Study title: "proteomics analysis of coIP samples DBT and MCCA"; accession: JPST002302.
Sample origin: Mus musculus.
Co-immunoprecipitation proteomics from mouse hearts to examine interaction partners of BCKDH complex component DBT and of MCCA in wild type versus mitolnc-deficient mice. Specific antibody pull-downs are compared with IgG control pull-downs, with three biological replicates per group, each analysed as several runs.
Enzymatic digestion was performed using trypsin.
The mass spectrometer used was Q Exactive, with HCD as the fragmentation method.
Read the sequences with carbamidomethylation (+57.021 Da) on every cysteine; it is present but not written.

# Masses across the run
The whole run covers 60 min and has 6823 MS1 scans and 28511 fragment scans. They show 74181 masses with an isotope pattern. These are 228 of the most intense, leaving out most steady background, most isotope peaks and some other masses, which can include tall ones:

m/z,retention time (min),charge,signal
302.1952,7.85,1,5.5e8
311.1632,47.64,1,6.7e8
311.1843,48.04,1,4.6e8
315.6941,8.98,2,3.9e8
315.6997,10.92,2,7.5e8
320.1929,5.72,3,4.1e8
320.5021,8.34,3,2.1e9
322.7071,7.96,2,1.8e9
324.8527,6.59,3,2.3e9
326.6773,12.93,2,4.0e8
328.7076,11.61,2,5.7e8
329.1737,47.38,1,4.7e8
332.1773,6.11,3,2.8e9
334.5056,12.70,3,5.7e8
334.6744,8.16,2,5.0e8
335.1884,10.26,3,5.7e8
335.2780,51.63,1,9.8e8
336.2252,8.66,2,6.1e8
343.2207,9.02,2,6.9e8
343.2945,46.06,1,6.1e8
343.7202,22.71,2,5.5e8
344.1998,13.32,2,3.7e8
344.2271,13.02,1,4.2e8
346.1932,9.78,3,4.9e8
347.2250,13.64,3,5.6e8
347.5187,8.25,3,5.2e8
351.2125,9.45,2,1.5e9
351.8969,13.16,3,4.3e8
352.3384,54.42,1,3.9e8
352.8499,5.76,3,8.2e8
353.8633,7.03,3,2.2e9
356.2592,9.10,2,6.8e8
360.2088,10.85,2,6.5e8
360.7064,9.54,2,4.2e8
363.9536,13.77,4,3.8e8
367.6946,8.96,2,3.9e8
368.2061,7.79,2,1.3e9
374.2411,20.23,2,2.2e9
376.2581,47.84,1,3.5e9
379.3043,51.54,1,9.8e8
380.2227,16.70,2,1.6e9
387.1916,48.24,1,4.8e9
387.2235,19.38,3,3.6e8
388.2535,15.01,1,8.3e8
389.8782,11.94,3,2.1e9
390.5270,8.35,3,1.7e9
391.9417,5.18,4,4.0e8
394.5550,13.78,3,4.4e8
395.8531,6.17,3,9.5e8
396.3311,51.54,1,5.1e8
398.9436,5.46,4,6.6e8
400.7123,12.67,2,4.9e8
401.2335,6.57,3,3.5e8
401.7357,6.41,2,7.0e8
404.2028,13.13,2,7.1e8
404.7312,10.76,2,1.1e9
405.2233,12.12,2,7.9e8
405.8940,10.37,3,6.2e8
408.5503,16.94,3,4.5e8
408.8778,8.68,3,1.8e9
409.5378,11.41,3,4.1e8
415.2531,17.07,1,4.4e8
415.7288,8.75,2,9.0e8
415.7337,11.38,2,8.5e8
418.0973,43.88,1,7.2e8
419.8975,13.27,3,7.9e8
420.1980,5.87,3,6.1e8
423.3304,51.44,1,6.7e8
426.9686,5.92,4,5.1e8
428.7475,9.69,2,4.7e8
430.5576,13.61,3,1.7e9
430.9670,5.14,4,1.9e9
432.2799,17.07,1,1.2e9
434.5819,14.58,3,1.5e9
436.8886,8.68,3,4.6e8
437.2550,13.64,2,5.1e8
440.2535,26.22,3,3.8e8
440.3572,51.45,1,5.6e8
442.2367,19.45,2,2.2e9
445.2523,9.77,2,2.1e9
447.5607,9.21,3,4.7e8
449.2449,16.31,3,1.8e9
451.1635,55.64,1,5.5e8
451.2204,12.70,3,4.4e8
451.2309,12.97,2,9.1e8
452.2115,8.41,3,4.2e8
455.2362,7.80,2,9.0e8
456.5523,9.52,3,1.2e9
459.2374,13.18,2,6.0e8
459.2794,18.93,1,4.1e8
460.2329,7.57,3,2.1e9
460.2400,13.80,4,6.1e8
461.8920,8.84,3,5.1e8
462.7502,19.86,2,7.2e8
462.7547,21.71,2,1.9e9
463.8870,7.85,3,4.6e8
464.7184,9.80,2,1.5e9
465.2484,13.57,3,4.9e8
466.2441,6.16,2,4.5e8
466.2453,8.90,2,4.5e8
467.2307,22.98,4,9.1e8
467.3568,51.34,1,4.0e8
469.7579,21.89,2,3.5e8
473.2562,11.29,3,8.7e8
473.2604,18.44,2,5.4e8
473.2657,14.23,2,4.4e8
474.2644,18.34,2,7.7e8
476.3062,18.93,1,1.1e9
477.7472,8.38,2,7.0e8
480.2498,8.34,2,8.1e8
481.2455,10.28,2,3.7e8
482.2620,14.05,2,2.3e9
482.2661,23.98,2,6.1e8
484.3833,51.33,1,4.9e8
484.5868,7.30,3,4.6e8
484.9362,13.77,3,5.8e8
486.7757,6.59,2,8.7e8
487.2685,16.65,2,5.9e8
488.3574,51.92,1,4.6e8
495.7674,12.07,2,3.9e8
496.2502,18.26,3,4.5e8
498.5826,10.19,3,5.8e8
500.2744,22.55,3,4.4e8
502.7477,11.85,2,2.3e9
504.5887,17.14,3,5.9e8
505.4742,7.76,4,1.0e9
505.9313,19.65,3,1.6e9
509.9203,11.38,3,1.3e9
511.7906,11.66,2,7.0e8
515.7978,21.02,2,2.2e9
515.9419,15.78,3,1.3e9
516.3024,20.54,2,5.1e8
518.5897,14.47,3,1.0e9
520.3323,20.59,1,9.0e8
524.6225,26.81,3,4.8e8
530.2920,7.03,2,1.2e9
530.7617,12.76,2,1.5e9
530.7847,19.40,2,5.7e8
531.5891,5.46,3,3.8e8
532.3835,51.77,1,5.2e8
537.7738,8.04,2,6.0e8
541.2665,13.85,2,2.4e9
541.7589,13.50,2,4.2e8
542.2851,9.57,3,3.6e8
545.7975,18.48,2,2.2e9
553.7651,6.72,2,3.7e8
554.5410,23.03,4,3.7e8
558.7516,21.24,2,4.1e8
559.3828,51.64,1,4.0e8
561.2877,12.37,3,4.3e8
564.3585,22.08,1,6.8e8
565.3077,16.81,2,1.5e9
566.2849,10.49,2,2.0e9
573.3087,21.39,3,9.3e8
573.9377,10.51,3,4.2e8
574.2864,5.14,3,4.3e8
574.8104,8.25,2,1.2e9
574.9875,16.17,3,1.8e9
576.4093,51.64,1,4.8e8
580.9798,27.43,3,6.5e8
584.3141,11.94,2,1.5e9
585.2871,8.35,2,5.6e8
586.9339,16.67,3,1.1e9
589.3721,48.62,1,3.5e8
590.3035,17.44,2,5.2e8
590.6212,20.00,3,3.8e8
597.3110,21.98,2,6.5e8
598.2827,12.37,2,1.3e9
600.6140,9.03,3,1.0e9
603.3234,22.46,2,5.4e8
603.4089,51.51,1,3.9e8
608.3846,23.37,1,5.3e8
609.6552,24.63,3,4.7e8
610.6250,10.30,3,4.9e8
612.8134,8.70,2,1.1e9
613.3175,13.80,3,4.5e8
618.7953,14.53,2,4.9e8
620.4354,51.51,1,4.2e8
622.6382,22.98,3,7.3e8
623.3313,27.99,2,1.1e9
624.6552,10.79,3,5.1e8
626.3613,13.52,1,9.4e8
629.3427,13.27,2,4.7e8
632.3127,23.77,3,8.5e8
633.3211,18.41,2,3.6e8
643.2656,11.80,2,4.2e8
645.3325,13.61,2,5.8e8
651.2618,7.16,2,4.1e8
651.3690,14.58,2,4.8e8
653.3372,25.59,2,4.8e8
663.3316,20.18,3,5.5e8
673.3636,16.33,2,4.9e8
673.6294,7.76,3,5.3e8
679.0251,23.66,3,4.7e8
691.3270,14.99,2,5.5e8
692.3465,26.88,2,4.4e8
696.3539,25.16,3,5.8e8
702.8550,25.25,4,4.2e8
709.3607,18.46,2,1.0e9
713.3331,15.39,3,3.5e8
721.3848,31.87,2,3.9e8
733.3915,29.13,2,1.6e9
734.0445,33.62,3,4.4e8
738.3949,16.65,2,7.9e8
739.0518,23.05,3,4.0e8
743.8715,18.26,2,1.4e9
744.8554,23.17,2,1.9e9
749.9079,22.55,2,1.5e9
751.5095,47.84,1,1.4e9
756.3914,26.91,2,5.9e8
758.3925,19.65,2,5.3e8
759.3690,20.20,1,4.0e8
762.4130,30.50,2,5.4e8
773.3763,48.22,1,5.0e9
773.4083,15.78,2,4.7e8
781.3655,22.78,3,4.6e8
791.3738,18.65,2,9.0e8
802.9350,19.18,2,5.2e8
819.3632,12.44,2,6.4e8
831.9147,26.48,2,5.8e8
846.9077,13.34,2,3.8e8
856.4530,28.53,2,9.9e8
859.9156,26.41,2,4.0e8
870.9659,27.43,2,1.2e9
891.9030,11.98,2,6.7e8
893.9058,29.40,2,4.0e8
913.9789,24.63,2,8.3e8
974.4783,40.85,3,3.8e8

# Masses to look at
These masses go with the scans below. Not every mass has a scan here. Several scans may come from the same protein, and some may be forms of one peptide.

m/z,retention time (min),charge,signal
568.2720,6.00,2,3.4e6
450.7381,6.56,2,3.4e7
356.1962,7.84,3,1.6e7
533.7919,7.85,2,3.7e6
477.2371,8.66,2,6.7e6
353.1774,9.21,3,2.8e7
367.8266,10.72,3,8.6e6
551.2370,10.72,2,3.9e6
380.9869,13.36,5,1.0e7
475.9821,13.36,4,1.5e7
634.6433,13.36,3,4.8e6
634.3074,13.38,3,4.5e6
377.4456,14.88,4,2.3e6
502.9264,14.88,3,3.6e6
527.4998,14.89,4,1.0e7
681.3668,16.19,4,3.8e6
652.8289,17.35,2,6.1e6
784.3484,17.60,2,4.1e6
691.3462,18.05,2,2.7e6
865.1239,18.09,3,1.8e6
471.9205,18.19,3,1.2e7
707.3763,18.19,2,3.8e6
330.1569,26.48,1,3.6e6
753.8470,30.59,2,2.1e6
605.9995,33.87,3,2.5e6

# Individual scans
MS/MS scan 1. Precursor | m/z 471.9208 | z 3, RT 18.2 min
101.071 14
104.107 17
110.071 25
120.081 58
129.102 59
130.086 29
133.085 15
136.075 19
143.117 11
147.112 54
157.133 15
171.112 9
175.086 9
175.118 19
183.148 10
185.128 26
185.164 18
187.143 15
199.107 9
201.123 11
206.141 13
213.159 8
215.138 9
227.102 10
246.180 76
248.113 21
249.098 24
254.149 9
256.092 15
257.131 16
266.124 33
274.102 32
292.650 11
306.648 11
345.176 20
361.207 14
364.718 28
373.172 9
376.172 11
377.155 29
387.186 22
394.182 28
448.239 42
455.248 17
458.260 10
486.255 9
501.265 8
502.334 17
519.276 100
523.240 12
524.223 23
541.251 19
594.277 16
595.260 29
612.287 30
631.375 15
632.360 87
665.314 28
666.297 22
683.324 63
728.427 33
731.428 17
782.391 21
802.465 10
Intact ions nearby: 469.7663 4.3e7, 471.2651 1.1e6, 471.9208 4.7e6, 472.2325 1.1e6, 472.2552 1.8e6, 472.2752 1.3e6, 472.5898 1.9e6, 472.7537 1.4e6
Labelled peaks:
- a1, 101.071
- Imm-H, 110.071
- Imm-F, 120.081
- y1-H2O, 129.102
- y1-NH3, 130.086
- int. AV-CO, 143.117
- y1, 147.112
- int. LA-CO, 157.133
- int. AV, 171.112
- int. LA, 185.128
- int. VL-CO, 185.164
- int. VL, 213.159
- y2, 246.180
- b2-H2O, 248.113
- b2-NH3, 249.098
- int. ASD-H2O, 256.092
- b2, 266.124
- int. ASD, 274.102
- b5^2, 306.648
- y3, 361.207
- int. ASDV, 373.172
- b3-H2O, 376.172
- b3-NH3, 377.155
- int. LASD, 387.186
- b3, 394.182
- y4, 448.239
- y5-H2O, 501.265
- y5, 519.276
- b4-H2O, 523.240
- b4-NH3, 524.223
- b4, 541.251
- b5-H2O, 594.277
- b5-NH3, 595.260
- b5, 612.287
- y6, 632.360
- b6-H2O, 665.314
- b6-NH3, 666.297
- b6, 683.324
- y7, 731.428
- b7, 782.391
- y8, 802.465
Interpretation: QHQFAAVLASDVK
Match probability: 0.99
Source protein: Nebulette (Nebl, B7ZCI2)

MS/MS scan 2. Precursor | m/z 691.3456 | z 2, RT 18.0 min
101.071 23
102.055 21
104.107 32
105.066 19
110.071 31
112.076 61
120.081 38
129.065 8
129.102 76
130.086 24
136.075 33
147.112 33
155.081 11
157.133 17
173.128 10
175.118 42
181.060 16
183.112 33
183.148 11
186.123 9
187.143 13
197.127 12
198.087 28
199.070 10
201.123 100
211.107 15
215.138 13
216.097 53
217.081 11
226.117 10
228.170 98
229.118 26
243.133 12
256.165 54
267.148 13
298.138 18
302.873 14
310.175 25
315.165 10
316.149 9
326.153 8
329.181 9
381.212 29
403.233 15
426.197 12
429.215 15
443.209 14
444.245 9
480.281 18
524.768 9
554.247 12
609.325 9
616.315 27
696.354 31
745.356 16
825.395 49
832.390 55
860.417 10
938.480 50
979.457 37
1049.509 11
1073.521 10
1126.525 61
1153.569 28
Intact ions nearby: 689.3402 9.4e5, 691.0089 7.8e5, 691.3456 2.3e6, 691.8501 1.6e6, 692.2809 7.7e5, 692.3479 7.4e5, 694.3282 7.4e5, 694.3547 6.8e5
Labelled peaks:
- Imm-Q, 101.071
- a1, 102.055
- y1-H2O, 129.102
- y1-NH3, 130.086
- Imm-Y, 136.075
- y1, 147.112
- a2, 201.123
- b2-H2O, 211.107
- b2, 229.118
- b3-H2O, 298.138
- y2, 310.175
- int. VSQ, 315.165
- b3, 316.149
- int. SQL, 329.181
- y3, 381.212
- b4-H2O, 426.197
- y4, 480.281
- y9-H2O^2, 524.768
- y5, 609.325
- y6, 696.354
- y7, 825.395
- y8, 938.480
- y9-NH3, 1049.509
- y10, 1153.569
Interpretation: EVSQLQ[+0.9840]SEVAYK
Match probability: 0.99
Source protein: Nebulette (Nebl, B7ZCI2)

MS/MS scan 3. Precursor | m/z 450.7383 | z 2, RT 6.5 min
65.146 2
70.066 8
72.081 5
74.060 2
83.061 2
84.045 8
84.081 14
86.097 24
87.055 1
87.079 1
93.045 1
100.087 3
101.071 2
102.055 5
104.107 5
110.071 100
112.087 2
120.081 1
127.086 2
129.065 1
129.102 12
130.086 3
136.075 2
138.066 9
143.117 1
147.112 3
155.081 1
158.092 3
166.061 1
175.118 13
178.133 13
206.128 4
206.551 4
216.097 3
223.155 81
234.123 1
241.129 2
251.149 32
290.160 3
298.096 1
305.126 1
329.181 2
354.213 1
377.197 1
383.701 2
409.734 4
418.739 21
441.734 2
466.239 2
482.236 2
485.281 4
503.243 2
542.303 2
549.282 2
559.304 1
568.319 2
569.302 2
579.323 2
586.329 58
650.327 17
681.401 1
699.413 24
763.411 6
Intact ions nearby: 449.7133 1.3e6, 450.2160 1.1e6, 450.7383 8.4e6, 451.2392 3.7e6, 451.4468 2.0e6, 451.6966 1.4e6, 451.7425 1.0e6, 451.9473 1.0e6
Labelled peaks:
- Imm-T, 74.060
- Imm-L/I, 86.097
- Imm-N, 87.055
- Imm-H, 110.071
- Imm-R-NH3, 112.087
- y1-NH3, 158.092
- y1, 175.118
- int. TN, 216.097
- a2, 223.155
- b2, 251.149
- y2-NH3, 305.126
- int. ITN, 329.181
- parent-CH4SO^2, 418.739
- parent-H2O^2, 441.734
- b4, 466.239
- y4-CH4SO, 485.281
- y4, 549.282
- b5, 579.323
- y5-CH4SO, 586.329
- y5, 650.327
- y6-CH4SO, 699.413
- y6, 763.411
Interpretation: HITNLM[+15.9949]R
Match probability: 0.99
Source protein: Nebulette (Nebl, B7ZCI2)

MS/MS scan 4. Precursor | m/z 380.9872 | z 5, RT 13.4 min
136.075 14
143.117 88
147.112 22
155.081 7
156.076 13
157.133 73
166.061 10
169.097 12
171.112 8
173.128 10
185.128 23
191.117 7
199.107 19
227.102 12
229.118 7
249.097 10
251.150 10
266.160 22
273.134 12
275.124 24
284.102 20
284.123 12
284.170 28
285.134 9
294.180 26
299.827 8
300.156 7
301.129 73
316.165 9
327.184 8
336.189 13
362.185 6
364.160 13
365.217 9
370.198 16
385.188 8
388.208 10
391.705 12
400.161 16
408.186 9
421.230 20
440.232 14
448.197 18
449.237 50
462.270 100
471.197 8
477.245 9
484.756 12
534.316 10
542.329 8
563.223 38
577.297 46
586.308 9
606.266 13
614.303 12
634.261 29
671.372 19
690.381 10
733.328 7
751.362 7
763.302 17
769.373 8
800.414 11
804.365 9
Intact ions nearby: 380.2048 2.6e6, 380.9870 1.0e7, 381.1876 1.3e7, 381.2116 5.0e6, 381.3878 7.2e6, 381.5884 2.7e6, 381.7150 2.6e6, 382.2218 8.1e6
Labelled peaks:
- Imm-Y, 136.075
- a2, 143.117
- y1, 147.112
- b2, 171.112
- y2-H2O, 266.160
- y2, 284.170
- y7^3, 299.827
- b3-H2O, 316.165
- y5^2, 336.189
- int. PEH, 364.160
- int. HLH, 388.208
- y6-H2O^2, 391.705
- int. HFD, 400.161
- y3, 421.230
- y7-H2O^2, 440.232
- int. YHF, 448.197
- y7^2, 449.237
- int. HFDA, 471.197
- int. PEHL, 477.245
- y8^2, 484.756
- y4, 534.316
- int. YHFD, 563.223
- int. PEHLH, 614.303
- y5, 671.372
- b6, 733.328
- int. PEHLHH, 751.362
- y6, 800.414
- b7, 804.365
Interpretation: GLYHFDAEAPEHLHHK
Match probability: 0.99
Source protein: Nebulette (Nebl, B7ZCI2)
Likely also present: ALDPAFK/2 at m/z 381.21, with b2 185.128, y2 294.180, b3 300.156, y3 365.217, y4 462.270, y5 577.297, y6 690.381

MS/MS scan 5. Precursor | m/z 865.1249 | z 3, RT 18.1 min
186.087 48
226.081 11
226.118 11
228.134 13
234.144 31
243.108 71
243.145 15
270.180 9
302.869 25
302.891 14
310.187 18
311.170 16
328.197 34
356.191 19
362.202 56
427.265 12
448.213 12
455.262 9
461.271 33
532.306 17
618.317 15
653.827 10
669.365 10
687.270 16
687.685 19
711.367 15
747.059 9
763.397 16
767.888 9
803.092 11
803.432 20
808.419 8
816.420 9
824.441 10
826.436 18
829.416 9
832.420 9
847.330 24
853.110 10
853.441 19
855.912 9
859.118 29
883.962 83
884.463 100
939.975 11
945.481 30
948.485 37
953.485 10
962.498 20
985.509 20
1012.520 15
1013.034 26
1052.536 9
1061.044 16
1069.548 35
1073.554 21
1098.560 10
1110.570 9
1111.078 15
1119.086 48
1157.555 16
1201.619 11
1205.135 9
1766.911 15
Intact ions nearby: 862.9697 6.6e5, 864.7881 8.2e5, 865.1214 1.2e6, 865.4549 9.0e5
Labelled peaks:
- b2, 186.087
- b3-NH3, 226.081
- int. AVG, 228.134
- y2, 234.144
- b3, 243.108
- int. NK, 243.145
- int. GIV, 270.180
- a4, 328.197
- b4, 356.191
- y4, 362.202
- a5, 427.265
- b5, 455.262
- y5, 461.271
- y6, 532.306
- y7, 669.365
- y23^3, 803.092
- y23^3 iso1, 803.432
- b16^2, 824.441
- b8, 826.436
- parent-NH3^3, 859.118
- y17^2, 883.962
- y17^2 iso1, 884.463
- y18-NH3^2, 939.975
- y9, 945.481
- y18^2, 948.485
- b18-H2O^2, 953.485
- b18^2, 962.498
- y19^2, 1012.520
- y20-NH3^2, 1061.044
- y20^2, 1069.548
- y21-NH3^2, 1110.570
- y21-NH3^2 iso1, 1111.078
- y21^2, 1119.086
- y11, 1157.555
- y17, 1766.911
Interpretation: GQGIVNKEPSVIGRPDFEHAVGASK as its M+1 isotope
Match probability: 0.99
Source protein: Nebulette (Nebl, B7ZCI2)

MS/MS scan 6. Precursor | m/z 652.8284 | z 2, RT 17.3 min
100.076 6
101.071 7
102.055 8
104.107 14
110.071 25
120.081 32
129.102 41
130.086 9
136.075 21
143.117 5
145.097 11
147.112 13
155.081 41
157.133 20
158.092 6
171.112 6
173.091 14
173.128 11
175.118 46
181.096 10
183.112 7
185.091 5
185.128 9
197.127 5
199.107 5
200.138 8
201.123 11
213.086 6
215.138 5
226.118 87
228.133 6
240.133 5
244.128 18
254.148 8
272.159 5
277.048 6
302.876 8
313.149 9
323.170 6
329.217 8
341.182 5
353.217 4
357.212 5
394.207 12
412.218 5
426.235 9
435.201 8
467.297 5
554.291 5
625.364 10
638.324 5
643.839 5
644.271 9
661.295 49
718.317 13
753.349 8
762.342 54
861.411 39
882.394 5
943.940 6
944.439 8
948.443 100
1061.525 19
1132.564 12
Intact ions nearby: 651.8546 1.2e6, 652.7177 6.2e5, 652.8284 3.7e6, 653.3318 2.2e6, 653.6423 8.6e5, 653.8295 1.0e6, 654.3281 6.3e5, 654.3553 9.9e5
Labelled peaks:
- Imm-E, 102.055
- a2, 145.097
- b2-H2O, 155.081
- int. AL-CO, 157.133
- y1-NH3, 158.092
- int. TP-CO, 171.112
- b2, 173.091
- int. LS-CO, 173.128
- y1, 175.118
- int. TP-H2O, 181.096
- int. LS-H2O, 183.112
- int. AL, 185.128
- int. TP, 199.107
- int. LS, 201.123
- b3-H2O, 226.118
- b3, 244.128
- int. ALS-H2O, 254.148
- int. ALS, 272.159
- a4, 329.217
- b4, 357.212
- b5-H2O, 426.235
- y3, 435.201
- y5-NH3, 644.271
- y5, 661.295
- y6, 762.342
- y7, 861.411
- y8, 948.443
- y9, 1061.525
- y10, 1132.564
Interpretation: ATALSVTPEMER
Match probability: 0.99
Source protein: Nebulette (Nebl, B7ZCI2)

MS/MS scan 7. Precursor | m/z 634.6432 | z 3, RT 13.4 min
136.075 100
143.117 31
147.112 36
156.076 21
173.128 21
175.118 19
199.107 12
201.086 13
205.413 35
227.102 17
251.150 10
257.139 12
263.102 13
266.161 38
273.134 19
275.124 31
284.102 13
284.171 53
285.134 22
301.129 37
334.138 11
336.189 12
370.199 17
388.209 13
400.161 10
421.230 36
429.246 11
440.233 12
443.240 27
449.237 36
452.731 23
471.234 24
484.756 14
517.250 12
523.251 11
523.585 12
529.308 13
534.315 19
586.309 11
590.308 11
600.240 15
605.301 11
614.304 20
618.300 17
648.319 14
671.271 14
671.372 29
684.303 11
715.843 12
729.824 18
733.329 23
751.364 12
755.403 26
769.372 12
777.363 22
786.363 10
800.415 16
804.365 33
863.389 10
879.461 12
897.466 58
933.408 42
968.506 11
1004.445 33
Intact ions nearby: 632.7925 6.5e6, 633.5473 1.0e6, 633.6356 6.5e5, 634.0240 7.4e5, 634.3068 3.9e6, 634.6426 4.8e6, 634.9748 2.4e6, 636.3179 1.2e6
Labelled peaks:
- Imm-Y, 136.075
- a2, 143.117
- y1, 147.112
- int. PE-CO, 199.107
- int. AE, 201.086
- int. PE, 227.102
- int. HL, 251.150
- int. HF-CO, 257.139
- int. FD, 263.102
- y2-H2O, 266.161
- int. YH-CO, 273.134
- int. HH, 275.124
- y2, 284.171
- int. HF, 285.134
- int. YH, 301.129
- int. FDA, 334.138
- y5^2, 336.189
- int. HLH, 388.209
- int. HFD, 400.161
- y3, 421.230
- y7-H2O^2, 440.233
- a4, 443.240
- y7^2, 449.237
- b4, 471.234
- y8^2, 484.756
- int. EHLH, 517.250
- y13^3, 523.251
- y13^3 iso1, 523.585
- y4, 534.315
- a5, 590.308
- int. PEHLH, 614.304
- b5, 618.300
- y5, 671.372
- b12^2, 684.303
- y12^2, 715.843
- b6, 733.329
- int. PEHLHH, 751.364
- y6, 800.415
- b7, 804.365
- y7-H2O, 879.461
- y7, 897.466
- b8, 933.408
- y8, 968.506
- b9, 1004.445
Interpretation: GLYHFDAEAPEHLHHK as its M+1 isotope
Match probability: 0.99
Source protein: Nebulette (Nebl, B7ZCI2)

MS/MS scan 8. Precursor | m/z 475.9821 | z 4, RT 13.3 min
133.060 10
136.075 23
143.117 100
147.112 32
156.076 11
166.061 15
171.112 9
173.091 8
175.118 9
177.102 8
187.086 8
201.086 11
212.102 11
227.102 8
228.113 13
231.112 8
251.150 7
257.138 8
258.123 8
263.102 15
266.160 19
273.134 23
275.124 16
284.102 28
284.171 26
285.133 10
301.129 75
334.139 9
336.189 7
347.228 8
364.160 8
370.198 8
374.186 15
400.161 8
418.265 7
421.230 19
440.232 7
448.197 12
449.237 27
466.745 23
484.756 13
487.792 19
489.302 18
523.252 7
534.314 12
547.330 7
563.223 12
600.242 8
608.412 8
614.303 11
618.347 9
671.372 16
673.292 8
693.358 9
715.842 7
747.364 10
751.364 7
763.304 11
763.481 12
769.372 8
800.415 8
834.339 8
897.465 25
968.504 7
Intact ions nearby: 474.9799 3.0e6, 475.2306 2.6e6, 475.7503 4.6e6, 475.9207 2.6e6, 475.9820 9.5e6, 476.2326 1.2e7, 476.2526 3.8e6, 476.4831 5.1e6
The same neutral mass as scan 4, at another charge and at about the same time. The peaks in common include scan 4's y2, y3, y4, y5, y5^2, y6, y7^2 and y8^2.
Labelled peaks:
- Imm-Y, 136.075
- a2, 143.117
- y1, 147.112
- b2, 171.112
- y2-H2O, 266.160
- y2, 284.171
- int. FDA, 334.139
- y5^2, 336.189
- int. PEH, 364.160
- int. HFD, 400.161
- y3, 421.230
- y7-H2O^2, 440.232
- int. YHF, 448.197
- y7^2, 449.237
- y8^2, 484.756
- y13^3, 523.252
- y4, 534.314
- int. YHFD, 563.223
- int. PEHLH, 614.303
- y5, 671.372
- y12^2, 715.842
- int. PEHLHH, 751.364
- y6, 800.415
- y7, 897.465
- y8, 968.504
Interpretation: GLYHFDAEAPEHLHHK
Match probability: 0.99
Source protein: Nebulette (Nebl, B7ZCI2)

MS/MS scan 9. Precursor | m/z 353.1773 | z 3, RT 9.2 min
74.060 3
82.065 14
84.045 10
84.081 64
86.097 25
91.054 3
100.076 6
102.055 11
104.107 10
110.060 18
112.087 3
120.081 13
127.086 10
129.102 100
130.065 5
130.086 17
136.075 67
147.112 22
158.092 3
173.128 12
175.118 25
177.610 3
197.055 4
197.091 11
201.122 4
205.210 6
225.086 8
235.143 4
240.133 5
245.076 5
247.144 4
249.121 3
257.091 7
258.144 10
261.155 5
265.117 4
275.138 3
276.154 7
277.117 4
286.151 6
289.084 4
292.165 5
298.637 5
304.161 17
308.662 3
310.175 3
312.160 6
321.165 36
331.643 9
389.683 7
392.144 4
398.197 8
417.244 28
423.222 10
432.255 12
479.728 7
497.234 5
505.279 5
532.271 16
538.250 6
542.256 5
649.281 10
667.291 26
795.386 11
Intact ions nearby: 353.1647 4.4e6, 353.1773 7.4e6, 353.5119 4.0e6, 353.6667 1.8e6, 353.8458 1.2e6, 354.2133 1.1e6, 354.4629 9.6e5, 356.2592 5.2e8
Labelled peaks:
- y1^2, 74.060
- Imm-E-H2O, 84.045
- Imm-K-NH3, 84.081
- Imm-E, 102.055
- Imm-F, 120.081
- y1-H2O, 129.102
- y1-NH3, 130.086
- Imm-Y, 136.075
- y1, 147.112
- a2, 235.143
- y2-H2O, 258.144
- y2, 276.154
- y6-NH3^2, 389.683
- int. EDF, 392.144
- y6^2, 398.197
- y3, 423.222
- y7^2, 479.728
- y4, 538.250
- y5-H2O, 649.281
- y5, 667.291
- y6, 795.386
Interpretation: VYKEDFEK
Match probability: 0.99
Source protein: Nebulette (Nebl, B7ZCI2)

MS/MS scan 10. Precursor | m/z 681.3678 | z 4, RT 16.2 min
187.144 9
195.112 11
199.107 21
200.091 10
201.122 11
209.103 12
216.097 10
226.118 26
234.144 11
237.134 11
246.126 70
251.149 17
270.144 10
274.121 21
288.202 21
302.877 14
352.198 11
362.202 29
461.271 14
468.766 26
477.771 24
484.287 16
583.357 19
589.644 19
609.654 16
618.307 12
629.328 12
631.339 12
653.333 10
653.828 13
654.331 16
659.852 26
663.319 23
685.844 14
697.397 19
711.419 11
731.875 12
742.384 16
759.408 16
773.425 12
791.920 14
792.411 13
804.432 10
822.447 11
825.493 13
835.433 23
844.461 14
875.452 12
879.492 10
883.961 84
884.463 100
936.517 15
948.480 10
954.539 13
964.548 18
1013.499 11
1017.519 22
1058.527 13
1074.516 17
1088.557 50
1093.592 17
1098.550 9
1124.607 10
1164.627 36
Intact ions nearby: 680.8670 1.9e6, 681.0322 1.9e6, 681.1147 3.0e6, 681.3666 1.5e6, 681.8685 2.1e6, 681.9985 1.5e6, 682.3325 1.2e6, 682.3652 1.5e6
Labelled peaks:
- int. GAS, 216.097
- y2, 234.144
- y4, 362.202
- y5, 461.271
- b9-H2O^2, 468.766
- b9^2, 477.771
- b5, 484.287
- b6, 583.357
- y17^3, 589.644
- y13^2, 685.844
- b7, 697.397
- y14^2, 742.384
- y15^2, 791.920
- b8, 825.493
- y16^2, 835.433
- y17-NH3^2, 875.452
- b17-H2O^2, 879.492
- y17^2, 883.961
- y17^2 iso1, 884.463
- b9-H2O, 936.517
- y18^2, 948.480
- b9, 954.539
Interpretation: KGQGIVNKEPSVIGRPDFEHAVGASK as its M+2 isotope
Match probability: 0.90
Source protein: Nebulette (Nebl, B7ZCI2)

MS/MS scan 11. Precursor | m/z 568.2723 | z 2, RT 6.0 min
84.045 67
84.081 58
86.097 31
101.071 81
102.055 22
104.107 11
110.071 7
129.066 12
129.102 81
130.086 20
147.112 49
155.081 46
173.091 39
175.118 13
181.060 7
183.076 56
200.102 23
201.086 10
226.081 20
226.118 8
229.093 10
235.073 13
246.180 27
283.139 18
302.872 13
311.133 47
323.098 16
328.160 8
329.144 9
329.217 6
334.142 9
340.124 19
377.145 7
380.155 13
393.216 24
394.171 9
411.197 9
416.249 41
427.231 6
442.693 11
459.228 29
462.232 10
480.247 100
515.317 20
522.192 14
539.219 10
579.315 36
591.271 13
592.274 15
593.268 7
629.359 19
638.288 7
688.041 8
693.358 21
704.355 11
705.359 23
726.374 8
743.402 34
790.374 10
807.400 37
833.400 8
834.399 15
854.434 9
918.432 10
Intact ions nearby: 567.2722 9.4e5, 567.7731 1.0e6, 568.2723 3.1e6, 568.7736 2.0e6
Labelled peaks:
- Imm-E-H2O, 84.045
- Imm-K-NH3, 84.081
- Imm-Q, 101.071
- a1, 102.055
- y1-H2O, 129.102
- y1-NH3, 130.086
- y1, 147.112
- a2, 173.091
- b2-H2O, 183.076
- b2, 201.086
- y2, 246.180
- b3-H2O, 311.133
- int. NNV, 328.160
- b3, 329.144
- y3-CH4SO, 329.217
- int. VSM[+15.9949], 334.142
- y3, 393.216
- y4-CH4SO, 416.249
- y8-H2O^2, 459.228
- y4-H2O, 462.232
- y4, 480.247
- y5-CH4SO, 515.317
- b5-H2O, 539.219
- y5, 579.315
- y6-CH4SO, 629.359
- b6-H2O, 638.288
- y6, 693.358
- y7-CH4SO, 743.402
- y7-NH3, 790.374
- y7, 807.400
- y8-NH3, 918.432
Interpretation: EAQNNVSM[+15.9949]VK
Match probability: 0.99
Source protein: Nebulette (Nebl, B7ZCI2)

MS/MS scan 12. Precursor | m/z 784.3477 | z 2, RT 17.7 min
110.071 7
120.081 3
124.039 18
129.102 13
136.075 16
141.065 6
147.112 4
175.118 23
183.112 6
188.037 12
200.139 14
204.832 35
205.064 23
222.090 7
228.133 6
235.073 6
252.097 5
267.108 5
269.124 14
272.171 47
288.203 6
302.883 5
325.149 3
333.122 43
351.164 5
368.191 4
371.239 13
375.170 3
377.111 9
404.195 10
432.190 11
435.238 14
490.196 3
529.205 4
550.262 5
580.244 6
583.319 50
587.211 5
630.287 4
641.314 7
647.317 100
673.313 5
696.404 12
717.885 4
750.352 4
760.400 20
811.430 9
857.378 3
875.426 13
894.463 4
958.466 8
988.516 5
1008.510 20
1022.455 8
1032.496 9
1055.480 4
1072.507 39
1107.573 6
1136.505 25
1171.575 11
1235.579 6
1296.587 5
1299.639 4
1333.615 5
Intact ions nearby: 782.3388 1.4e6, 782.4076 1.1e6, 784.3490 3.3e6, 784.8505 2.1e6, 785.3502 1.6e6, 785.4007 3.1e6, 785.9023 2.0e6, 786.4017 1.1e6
Labelled peaks:
- y1, 175.118
- y2, 288.203
- y3-CH4SO, 371.239
- y3, 435.238
- y4, 550.262
- y5-CH4SO, 583.319
- y5-NH3, 630.287
- y5, 647.317
- y6-CH4SO, 696.404
- y6, 760.400
- y7-CH4SO, 811.430
- y7, 875.426
Interpretation: GMQVNM[+31.9898]DIPDM[+15.9949]LR
Match probability: 0.80
Could also be: GM[+31.9898]QVNMDIPDM[+15.9949]LR, 0.05
Source protein: Nebulette (Nebl, B7ZCI2)

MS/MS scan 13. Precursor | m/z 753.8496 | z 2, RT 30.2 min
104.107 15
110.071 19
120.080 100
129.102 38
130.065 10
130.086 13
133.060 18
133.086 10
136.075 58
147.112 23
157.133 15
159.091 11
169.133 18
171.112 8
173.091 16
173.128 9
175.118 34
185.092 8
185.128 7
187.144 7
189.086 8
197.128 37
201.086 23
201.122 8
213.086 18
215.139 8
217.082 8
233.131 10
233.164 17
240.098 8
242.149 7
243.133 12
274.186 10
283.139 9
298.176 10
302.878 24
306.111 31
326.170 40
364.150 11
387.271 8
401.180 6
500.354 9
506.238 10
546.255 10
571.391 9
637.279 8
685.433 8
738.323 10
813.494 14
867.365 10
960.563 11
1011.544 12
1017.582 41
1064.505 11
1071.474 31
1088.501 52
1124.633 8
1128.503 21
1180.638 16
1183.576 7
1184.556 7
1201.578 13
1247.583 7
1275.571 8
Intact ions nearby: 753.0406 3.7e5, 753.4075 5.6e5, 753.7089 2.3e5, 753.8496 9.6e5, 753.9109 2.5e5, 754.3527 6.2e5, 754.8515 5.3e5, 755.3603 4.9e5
Labelled peaks:
- Imm-F, 120.080
- y1, 133.060
- Imm-Y, 136.075
- int. PAN, 283.139
- b3, 306.111
- b4-H2O, 401.180
- b10-CH4SO, 1064.505
- y9-NH3, 1071.474
- y9, 1088.501
- b10, 1128.503
- y10-H2O, 1183.576
- y10-NH3, 1184.556
- y10, 1201.578
- b11, 1275.571
Interpretation: TGM[+15.9949]LPANYIEFVN and a sodium ion in place of a proton (+21.982 Da), position not fixed by the fragments
Match probability: 0.40
Source protein: Nebulette (Nebl, B7ZCI2), if the peptide is right

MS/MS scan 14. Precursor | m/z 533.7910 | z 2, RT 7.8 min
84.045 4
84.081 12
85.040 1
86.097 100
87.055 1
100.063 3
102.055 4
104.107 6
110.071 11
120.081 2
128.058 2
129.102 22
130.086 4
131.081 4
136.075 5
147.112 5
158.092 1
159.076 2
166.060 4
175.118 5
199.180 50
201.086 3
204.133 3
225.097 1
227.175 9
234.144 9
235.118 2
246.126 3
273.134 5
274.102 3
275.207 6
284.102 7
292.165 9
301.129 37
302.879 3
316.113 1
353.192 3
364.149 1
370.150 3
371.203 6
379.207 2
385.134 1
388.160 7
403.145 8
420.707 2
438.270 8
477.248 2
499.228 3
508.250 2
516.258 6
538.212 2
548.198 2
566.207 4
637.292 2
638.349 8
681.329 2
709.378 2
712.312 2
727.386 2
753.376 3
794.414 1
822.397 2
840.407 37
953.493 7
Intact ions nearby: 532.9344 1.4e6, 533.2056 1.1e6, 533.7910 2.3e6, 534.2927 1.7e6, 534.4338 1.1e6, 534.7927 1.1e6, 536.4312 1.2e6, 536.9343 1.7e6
Labelled peaks:
- Imm-E-H2O, 84.045
- Imm-K-NH3, 84.081
- Imm-L/I, 86.097
- Imm-E, 102.055
- y1-H2O, 129.102
- y1-NH3, 130.086
- Imm-Y, 136.075
- y1, 147.112
- a2, 199.180
- int. AE, 201.086
- b2, 227.175
- int. SDA, 274.102
- y2, 275.207
- int. YK, 292.165
- int. DAE, 316.113
- int. AEY, 364.149
- int. SDAE, 403.145
- y7^2, 420.707
- y3, 438.270
- y8^2, 477.248
- y5, 638.349
- y6, 753.376
- y7-H2O, 822.397
- y7, 840.407
- y8, 953.493
Interpretation: IISDAEYKK
Match probability: 0.99
Source protein: Nebulette (Nebl, B7ZCI2)

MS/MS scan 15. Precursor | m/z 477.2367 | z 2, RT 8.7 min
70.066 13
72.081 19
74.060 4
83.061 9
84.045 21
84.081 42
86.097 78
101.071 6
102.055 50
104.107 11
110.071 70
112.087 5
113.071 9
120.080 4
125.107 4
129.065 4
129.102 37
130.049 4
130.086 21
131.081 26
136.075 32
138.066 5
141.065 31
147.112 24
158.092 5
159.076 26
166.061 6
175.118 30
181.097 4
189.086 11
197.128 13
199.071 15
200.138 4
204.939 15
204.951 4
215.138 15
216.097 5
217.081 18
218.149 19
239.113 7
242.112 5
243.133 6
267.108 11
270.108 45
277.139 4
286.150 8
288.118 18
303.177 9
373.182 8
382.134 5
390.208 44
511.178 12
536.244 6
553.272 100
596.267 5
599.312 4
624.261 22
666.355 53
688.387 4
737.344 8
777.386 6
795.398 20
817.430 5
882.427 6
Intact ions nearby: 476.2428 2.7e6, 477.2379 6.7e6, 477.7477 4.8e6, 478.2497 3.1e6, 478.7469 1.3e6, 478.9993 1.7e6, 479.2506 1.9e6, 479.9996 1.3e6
Labelled peaks:
- Imm-E-H2O, 84.045
- Imm-L/I, 86.097
- Imm-Q, 101.071
- Imm-E, 102.055
- Imm-R-NH3, 112.087
- a2, 131.081
- Imm-Y, 136.075
- b2-H2O, 141.065
- y1-NH3, 158.092
- b2, 159.076
- y1, 175.118
- int. SE-CO, 189.086
- int. SE-H2O, 199.071
- int. EI-CO, 215.138
- int. SQ, 216.097
- int. SE, 217.081
- int. EI, 243.133
- b3-H2O, 270.108
- y4^2, 277.139
- y2-NH3, 286.150
- b3, 288.118
- y2, 303.177
- y3-NH3, 373.182
- y3, 390.208
- y4-NH3, 536.244
- y4, 553.272
- y5, 666.355
- y6-H2O, 777.386
- y6, 795.398
- y7, 882.427
Interpretation: ASEIYSQR
Match probability: 0.99
Source protein: Nebulette (Nebl, B7ZCI2)
Likely also present: HEDELLAK/2 at m/z 477.75, with y1 147.112, y2 218.149, b2 267.108, b3 382.134, b4 511.178, b5 624.261, y6 688.387, b6 737.344, y7 817.430

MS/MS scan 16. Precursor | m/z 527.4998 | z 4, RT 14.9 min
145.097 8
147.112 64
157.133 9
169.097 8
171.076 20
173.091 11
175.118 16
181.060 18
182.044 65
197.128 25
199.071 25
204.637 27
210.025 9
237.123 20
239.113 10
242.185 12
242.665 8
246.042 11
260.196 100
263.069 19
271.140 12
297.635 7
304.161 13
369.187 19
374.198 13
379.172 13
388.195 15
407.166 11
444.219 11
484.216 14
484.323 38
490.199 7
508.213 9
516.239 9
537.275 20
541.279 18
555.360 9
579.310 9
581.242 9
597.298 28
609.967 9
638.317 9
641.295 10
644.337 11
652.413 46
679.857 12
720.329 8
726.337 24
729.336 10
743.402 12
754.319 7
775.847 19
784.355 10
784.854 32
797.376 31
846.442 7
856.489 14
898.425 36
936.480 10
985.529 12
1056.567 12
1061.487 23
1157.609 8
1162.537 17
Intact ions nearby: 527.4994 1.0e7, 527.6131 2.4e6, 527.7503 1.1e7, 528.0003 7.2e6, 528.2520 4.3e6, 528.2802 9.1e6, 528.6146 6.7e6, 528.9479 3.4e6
Labelled peaks:
- y1, 147.112
- b2-CH4SO, 199.071
- y2-H2O, 242.185
- y2, 260.196
- b2, 263.069
- int. DRP, 369.187
- int. DRPD, 484.216
- y10^2, 579.310
- y6, 743.402
- y7, 856.489
- y8, 985.529
- y9, 1056.567
- y10, 1157.609
Interpretation: DM[+15.9949]QGTHTYTAELDRPDIK
Match probability: 0.90
Source protein: Nebulette (Nebl, B7ZCI2)

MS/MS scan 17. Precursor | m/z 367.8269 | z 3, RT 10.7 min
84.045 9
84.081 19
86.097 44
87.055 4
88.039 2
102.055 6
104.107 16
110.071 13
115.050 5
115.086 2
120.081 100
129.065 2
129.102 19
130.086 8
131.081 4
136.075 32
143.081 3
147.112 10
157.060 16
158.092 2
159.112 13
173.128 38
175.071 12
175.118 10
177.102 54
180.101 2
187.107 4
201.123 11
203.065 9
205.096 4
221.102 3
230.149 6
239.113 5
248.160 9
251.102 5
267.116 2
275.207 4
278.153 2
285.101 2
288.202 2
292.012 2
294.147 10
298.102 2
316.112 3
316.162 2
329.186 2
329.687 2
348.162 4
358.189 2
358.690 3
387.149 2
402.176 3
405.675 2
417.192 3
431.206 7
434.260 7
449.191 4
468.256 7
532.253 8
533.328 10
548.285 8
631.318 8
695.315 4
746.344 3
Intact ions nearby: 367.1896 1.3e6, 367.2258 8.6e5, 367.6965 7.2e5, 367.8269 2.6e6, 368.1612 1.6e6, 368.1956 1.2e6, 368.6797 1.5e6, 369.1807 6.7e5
Labelled peaks:
- Imm-K-NH3, 84.081
- Imm-D, 88.039
- Imm-H, 110.071
- Imm-F, 120.081
- y1-H2O, 129.102
- y1-NH3, 130.086
- Imm-Y, 136.075
- y1, 147.112
- int. SD-CO, 175.071
- a2, 177.102
- int. SD, 203.065
- b2, 205.096
- int. TH-H2O, 221.102
- y2-CH4SO, 230.149
- int. TH, 239.113
- int. HM[+15.9949], 285.101
- y2, 294.147
- y5-CH4SO^2, 316.162
- y5^2, 348.162
- int. YTH, 402.176
- y6^2, 405.675
- y7-CH4SO^2, 417.192
- y3, 431.206
- y7^2, 449.191
- y4-CH4SO, 468.256
- y4, 532.253
- y5-CH4SO, 631.318
- y5, 695.315
- y6-CH4SO, 746.344
Interpretation: GFSDYTHM[+15.9949]K
Match probability: 0.99
Source protein: Nebulette (Nebl, B7ZCI2)

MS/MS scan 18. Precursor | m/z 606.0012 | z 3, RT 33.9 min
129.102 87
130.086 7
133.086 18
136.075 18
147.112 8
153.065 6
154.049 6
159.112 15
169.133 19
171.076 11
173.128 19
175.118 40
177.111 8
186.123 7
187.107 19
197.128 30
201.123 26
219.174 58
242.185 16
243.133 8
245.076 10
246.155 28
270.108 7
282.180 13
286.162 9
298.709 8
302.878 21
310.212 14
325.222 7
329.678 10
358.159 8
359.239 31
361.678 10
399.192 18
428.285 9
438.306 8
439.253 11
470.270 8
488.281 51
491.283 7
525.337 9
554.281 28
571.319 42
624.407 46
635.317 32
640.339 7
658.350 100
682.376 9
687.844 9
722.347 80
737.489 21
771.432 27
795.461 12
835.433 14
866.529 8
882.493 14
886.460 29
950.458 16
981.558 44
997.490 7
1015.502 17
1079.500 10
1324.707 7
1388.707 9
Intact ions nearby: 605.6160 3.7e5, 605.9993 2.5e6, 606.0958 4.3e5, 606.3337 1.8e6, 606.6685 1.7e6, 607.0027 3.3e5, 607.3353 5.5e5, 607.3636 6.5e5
Labelled peaks:
- a2, 159.112
- y1, 175.118
- b2, 187.107
- y2, 246.155
- b3-H2O, 282.180
- int. PVI, 310.212
- int. KPV, 325.222
- y6-CH4SO^2, 329.678
- int. IED, 358.159
- y3, 359.239
- y6^2, 361.678
- b4, 428.285
- int. LKPV, 438.306
- int. PVIE, 439.253
- y4-H2O, 470.270
- y4, 488.281
- b9^2, 491.283
- b5, 525.337
- int. PVIED, 554.281
- y5-CH4SO, 571.319
- b6, 624.407
- y5, 635.317
- y6-CH4SO, 658.350
- y6, 722.347
- b7, 737.489
- y7-CH4SO, 771.432
- y7, 835.433
- b8, 866.529
- y8-CH4SO, 886.460
- y8, 950.458
- b9, 981.558
- y9-CH4SO, 1015.502
- y9, 1079.500
- y12-CH4SO, 1324.707
- y12, 1388.707
Interpretation: VSLKPVIEDLSM[+15.9949]ELAR
Match probability: 0.99
Source protein: Nebulette (Nebl, B7ZCI2)

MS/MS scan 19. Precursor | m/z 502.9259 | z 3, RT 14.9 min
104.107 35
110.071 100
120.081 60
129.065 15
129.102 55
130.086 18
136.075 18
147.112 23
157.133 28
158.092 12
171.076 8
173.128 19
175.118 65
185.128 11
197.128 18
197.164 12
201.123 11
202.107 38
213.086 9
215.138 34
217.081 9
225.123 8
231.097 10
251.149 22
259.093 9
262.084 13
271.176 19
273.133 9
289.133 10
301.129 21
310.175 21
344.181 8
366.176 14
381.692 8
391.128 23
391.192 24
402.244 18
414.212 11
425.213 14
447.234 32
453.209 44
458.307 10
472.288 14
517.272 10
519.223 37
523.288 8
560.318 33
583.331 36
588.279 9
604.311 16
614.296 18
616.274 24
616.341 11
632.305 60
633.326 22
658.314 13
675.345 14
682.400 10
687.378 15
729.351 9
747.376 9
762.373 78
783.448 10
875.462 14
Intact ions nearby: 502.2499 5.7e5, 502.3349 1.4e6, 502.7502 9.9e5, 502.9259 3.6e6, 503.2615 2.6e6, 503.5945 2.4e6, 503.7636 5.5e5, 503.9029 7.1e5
Labelled peaks:
- Imm-H, 110.071
- y1-H2O, 129.102
- y1-NH3, 130.086
- Imm-Y, 136.075
- y1, 147.112
- b2, 289.133
- y2, 310.175
- int. TEL, 344.181
- int. DIH, 366.176
- y6^2, 381.692
- int. CTE, 391.128
- int. IHY, 414.212
- y3, 447.234
- int. SDIH, 453.209
- b4, 519.223
- y4, 560.318
- a5, 604.311
- b5-H2O, 614.296
- b5, 632.305
- y5-NH3, 658.314
- y5, 675.345
- y6, 762.373
- y7, 875.462
Interpretation: KCTELISDIHYK
Match probability: 0.99
Source protein: Nebulette (Nebl, B7ZCI2)

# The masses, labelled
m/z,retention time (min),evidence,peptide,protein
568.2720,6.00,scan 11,EAQNNVSM[+15.9949]VK,Nebl
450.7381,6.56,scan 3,HITNLM[+15.9949]R,Nebl
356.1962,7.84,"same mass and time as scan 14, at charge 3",IISDAEYKK,Nebl
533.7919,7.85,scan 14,IISDAEYKK,Nebl
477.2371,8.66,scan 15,ASEIYSQR,Nebl
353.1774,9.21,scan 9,VYKEDFEK,Nebl
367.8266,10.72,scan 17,GFSDYTHM[+15.9949]K,Nebl
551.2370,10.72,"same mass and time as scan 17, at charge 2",GFSDYTHM[+15.9949]K,Nebl
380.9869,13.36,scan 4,GLYHFDAEAPEHLHHK,Nebl
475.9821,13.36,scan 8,GLYHFDAEAPEHLHHK,Nebl
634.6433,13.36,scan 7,GLYHFDAEAPEHLHHK as its M+1 isotope,Nebl
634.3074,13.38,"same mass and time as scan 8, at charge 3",GLYHFDAEAPEHLHHK,Nebl
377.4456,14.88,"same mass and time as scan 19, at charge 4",KCTELISDIHYK,Nebl
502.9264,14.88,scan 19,KCTELISDIHYK,Nebl
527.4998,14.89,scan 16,DM[+15.9949]QGTHTYTAELDRPDIK,Nebl
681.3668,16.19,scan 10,KGQGIVNKEPSVIGRPDFEHAVGASK as its M+2 isotope,Nebl
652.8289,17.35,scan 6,ATALSVTPEMER,Nebl
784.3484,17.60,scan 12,GMQVNM[+31.9898]DIPDM[+15.9949]LR (site uncertain),Nebl
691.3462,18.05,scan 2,EVSQLQ[+0.9840]SEVAYK,Nebl
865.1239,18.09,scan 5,GQGIVNKEPSVIGRPDFEHAVGASK as its M+1 isotope,Nebl
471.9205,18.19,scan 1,QHQFAAVLASDVK,Nebl
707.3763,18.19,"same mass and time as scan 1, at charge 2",QHQFAAVLASDVK,Nebl
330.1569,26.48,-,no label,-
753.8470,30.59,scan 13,"TGM[+15.9949]LPANYIEFVN and a sodium ion in place of a proton (+21.982 Da), position not fixed by the fragments (only a guess)","Nebl, if the peptide is right"
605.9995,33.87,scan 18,VSLKPVIEDLSM[+15.9949]ELAR,Nebl

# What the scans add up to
- Scans 1, 2, 3, 4, 5, 6, 7, 8, 9, 10, 11, 12, 14, 15, 16, 17, 18 and 19: 16 peptides of Nebulette (Nebl, B7ZCI2). These scans cover residues 28-55, 116-127, 135-143, 166-183, 191-224, 256-268, 313-328, 374-381, 402-408, 535-547, 551-558, 726-737 and 775-784 of its 1014 residues. Scan 13 may belong here too.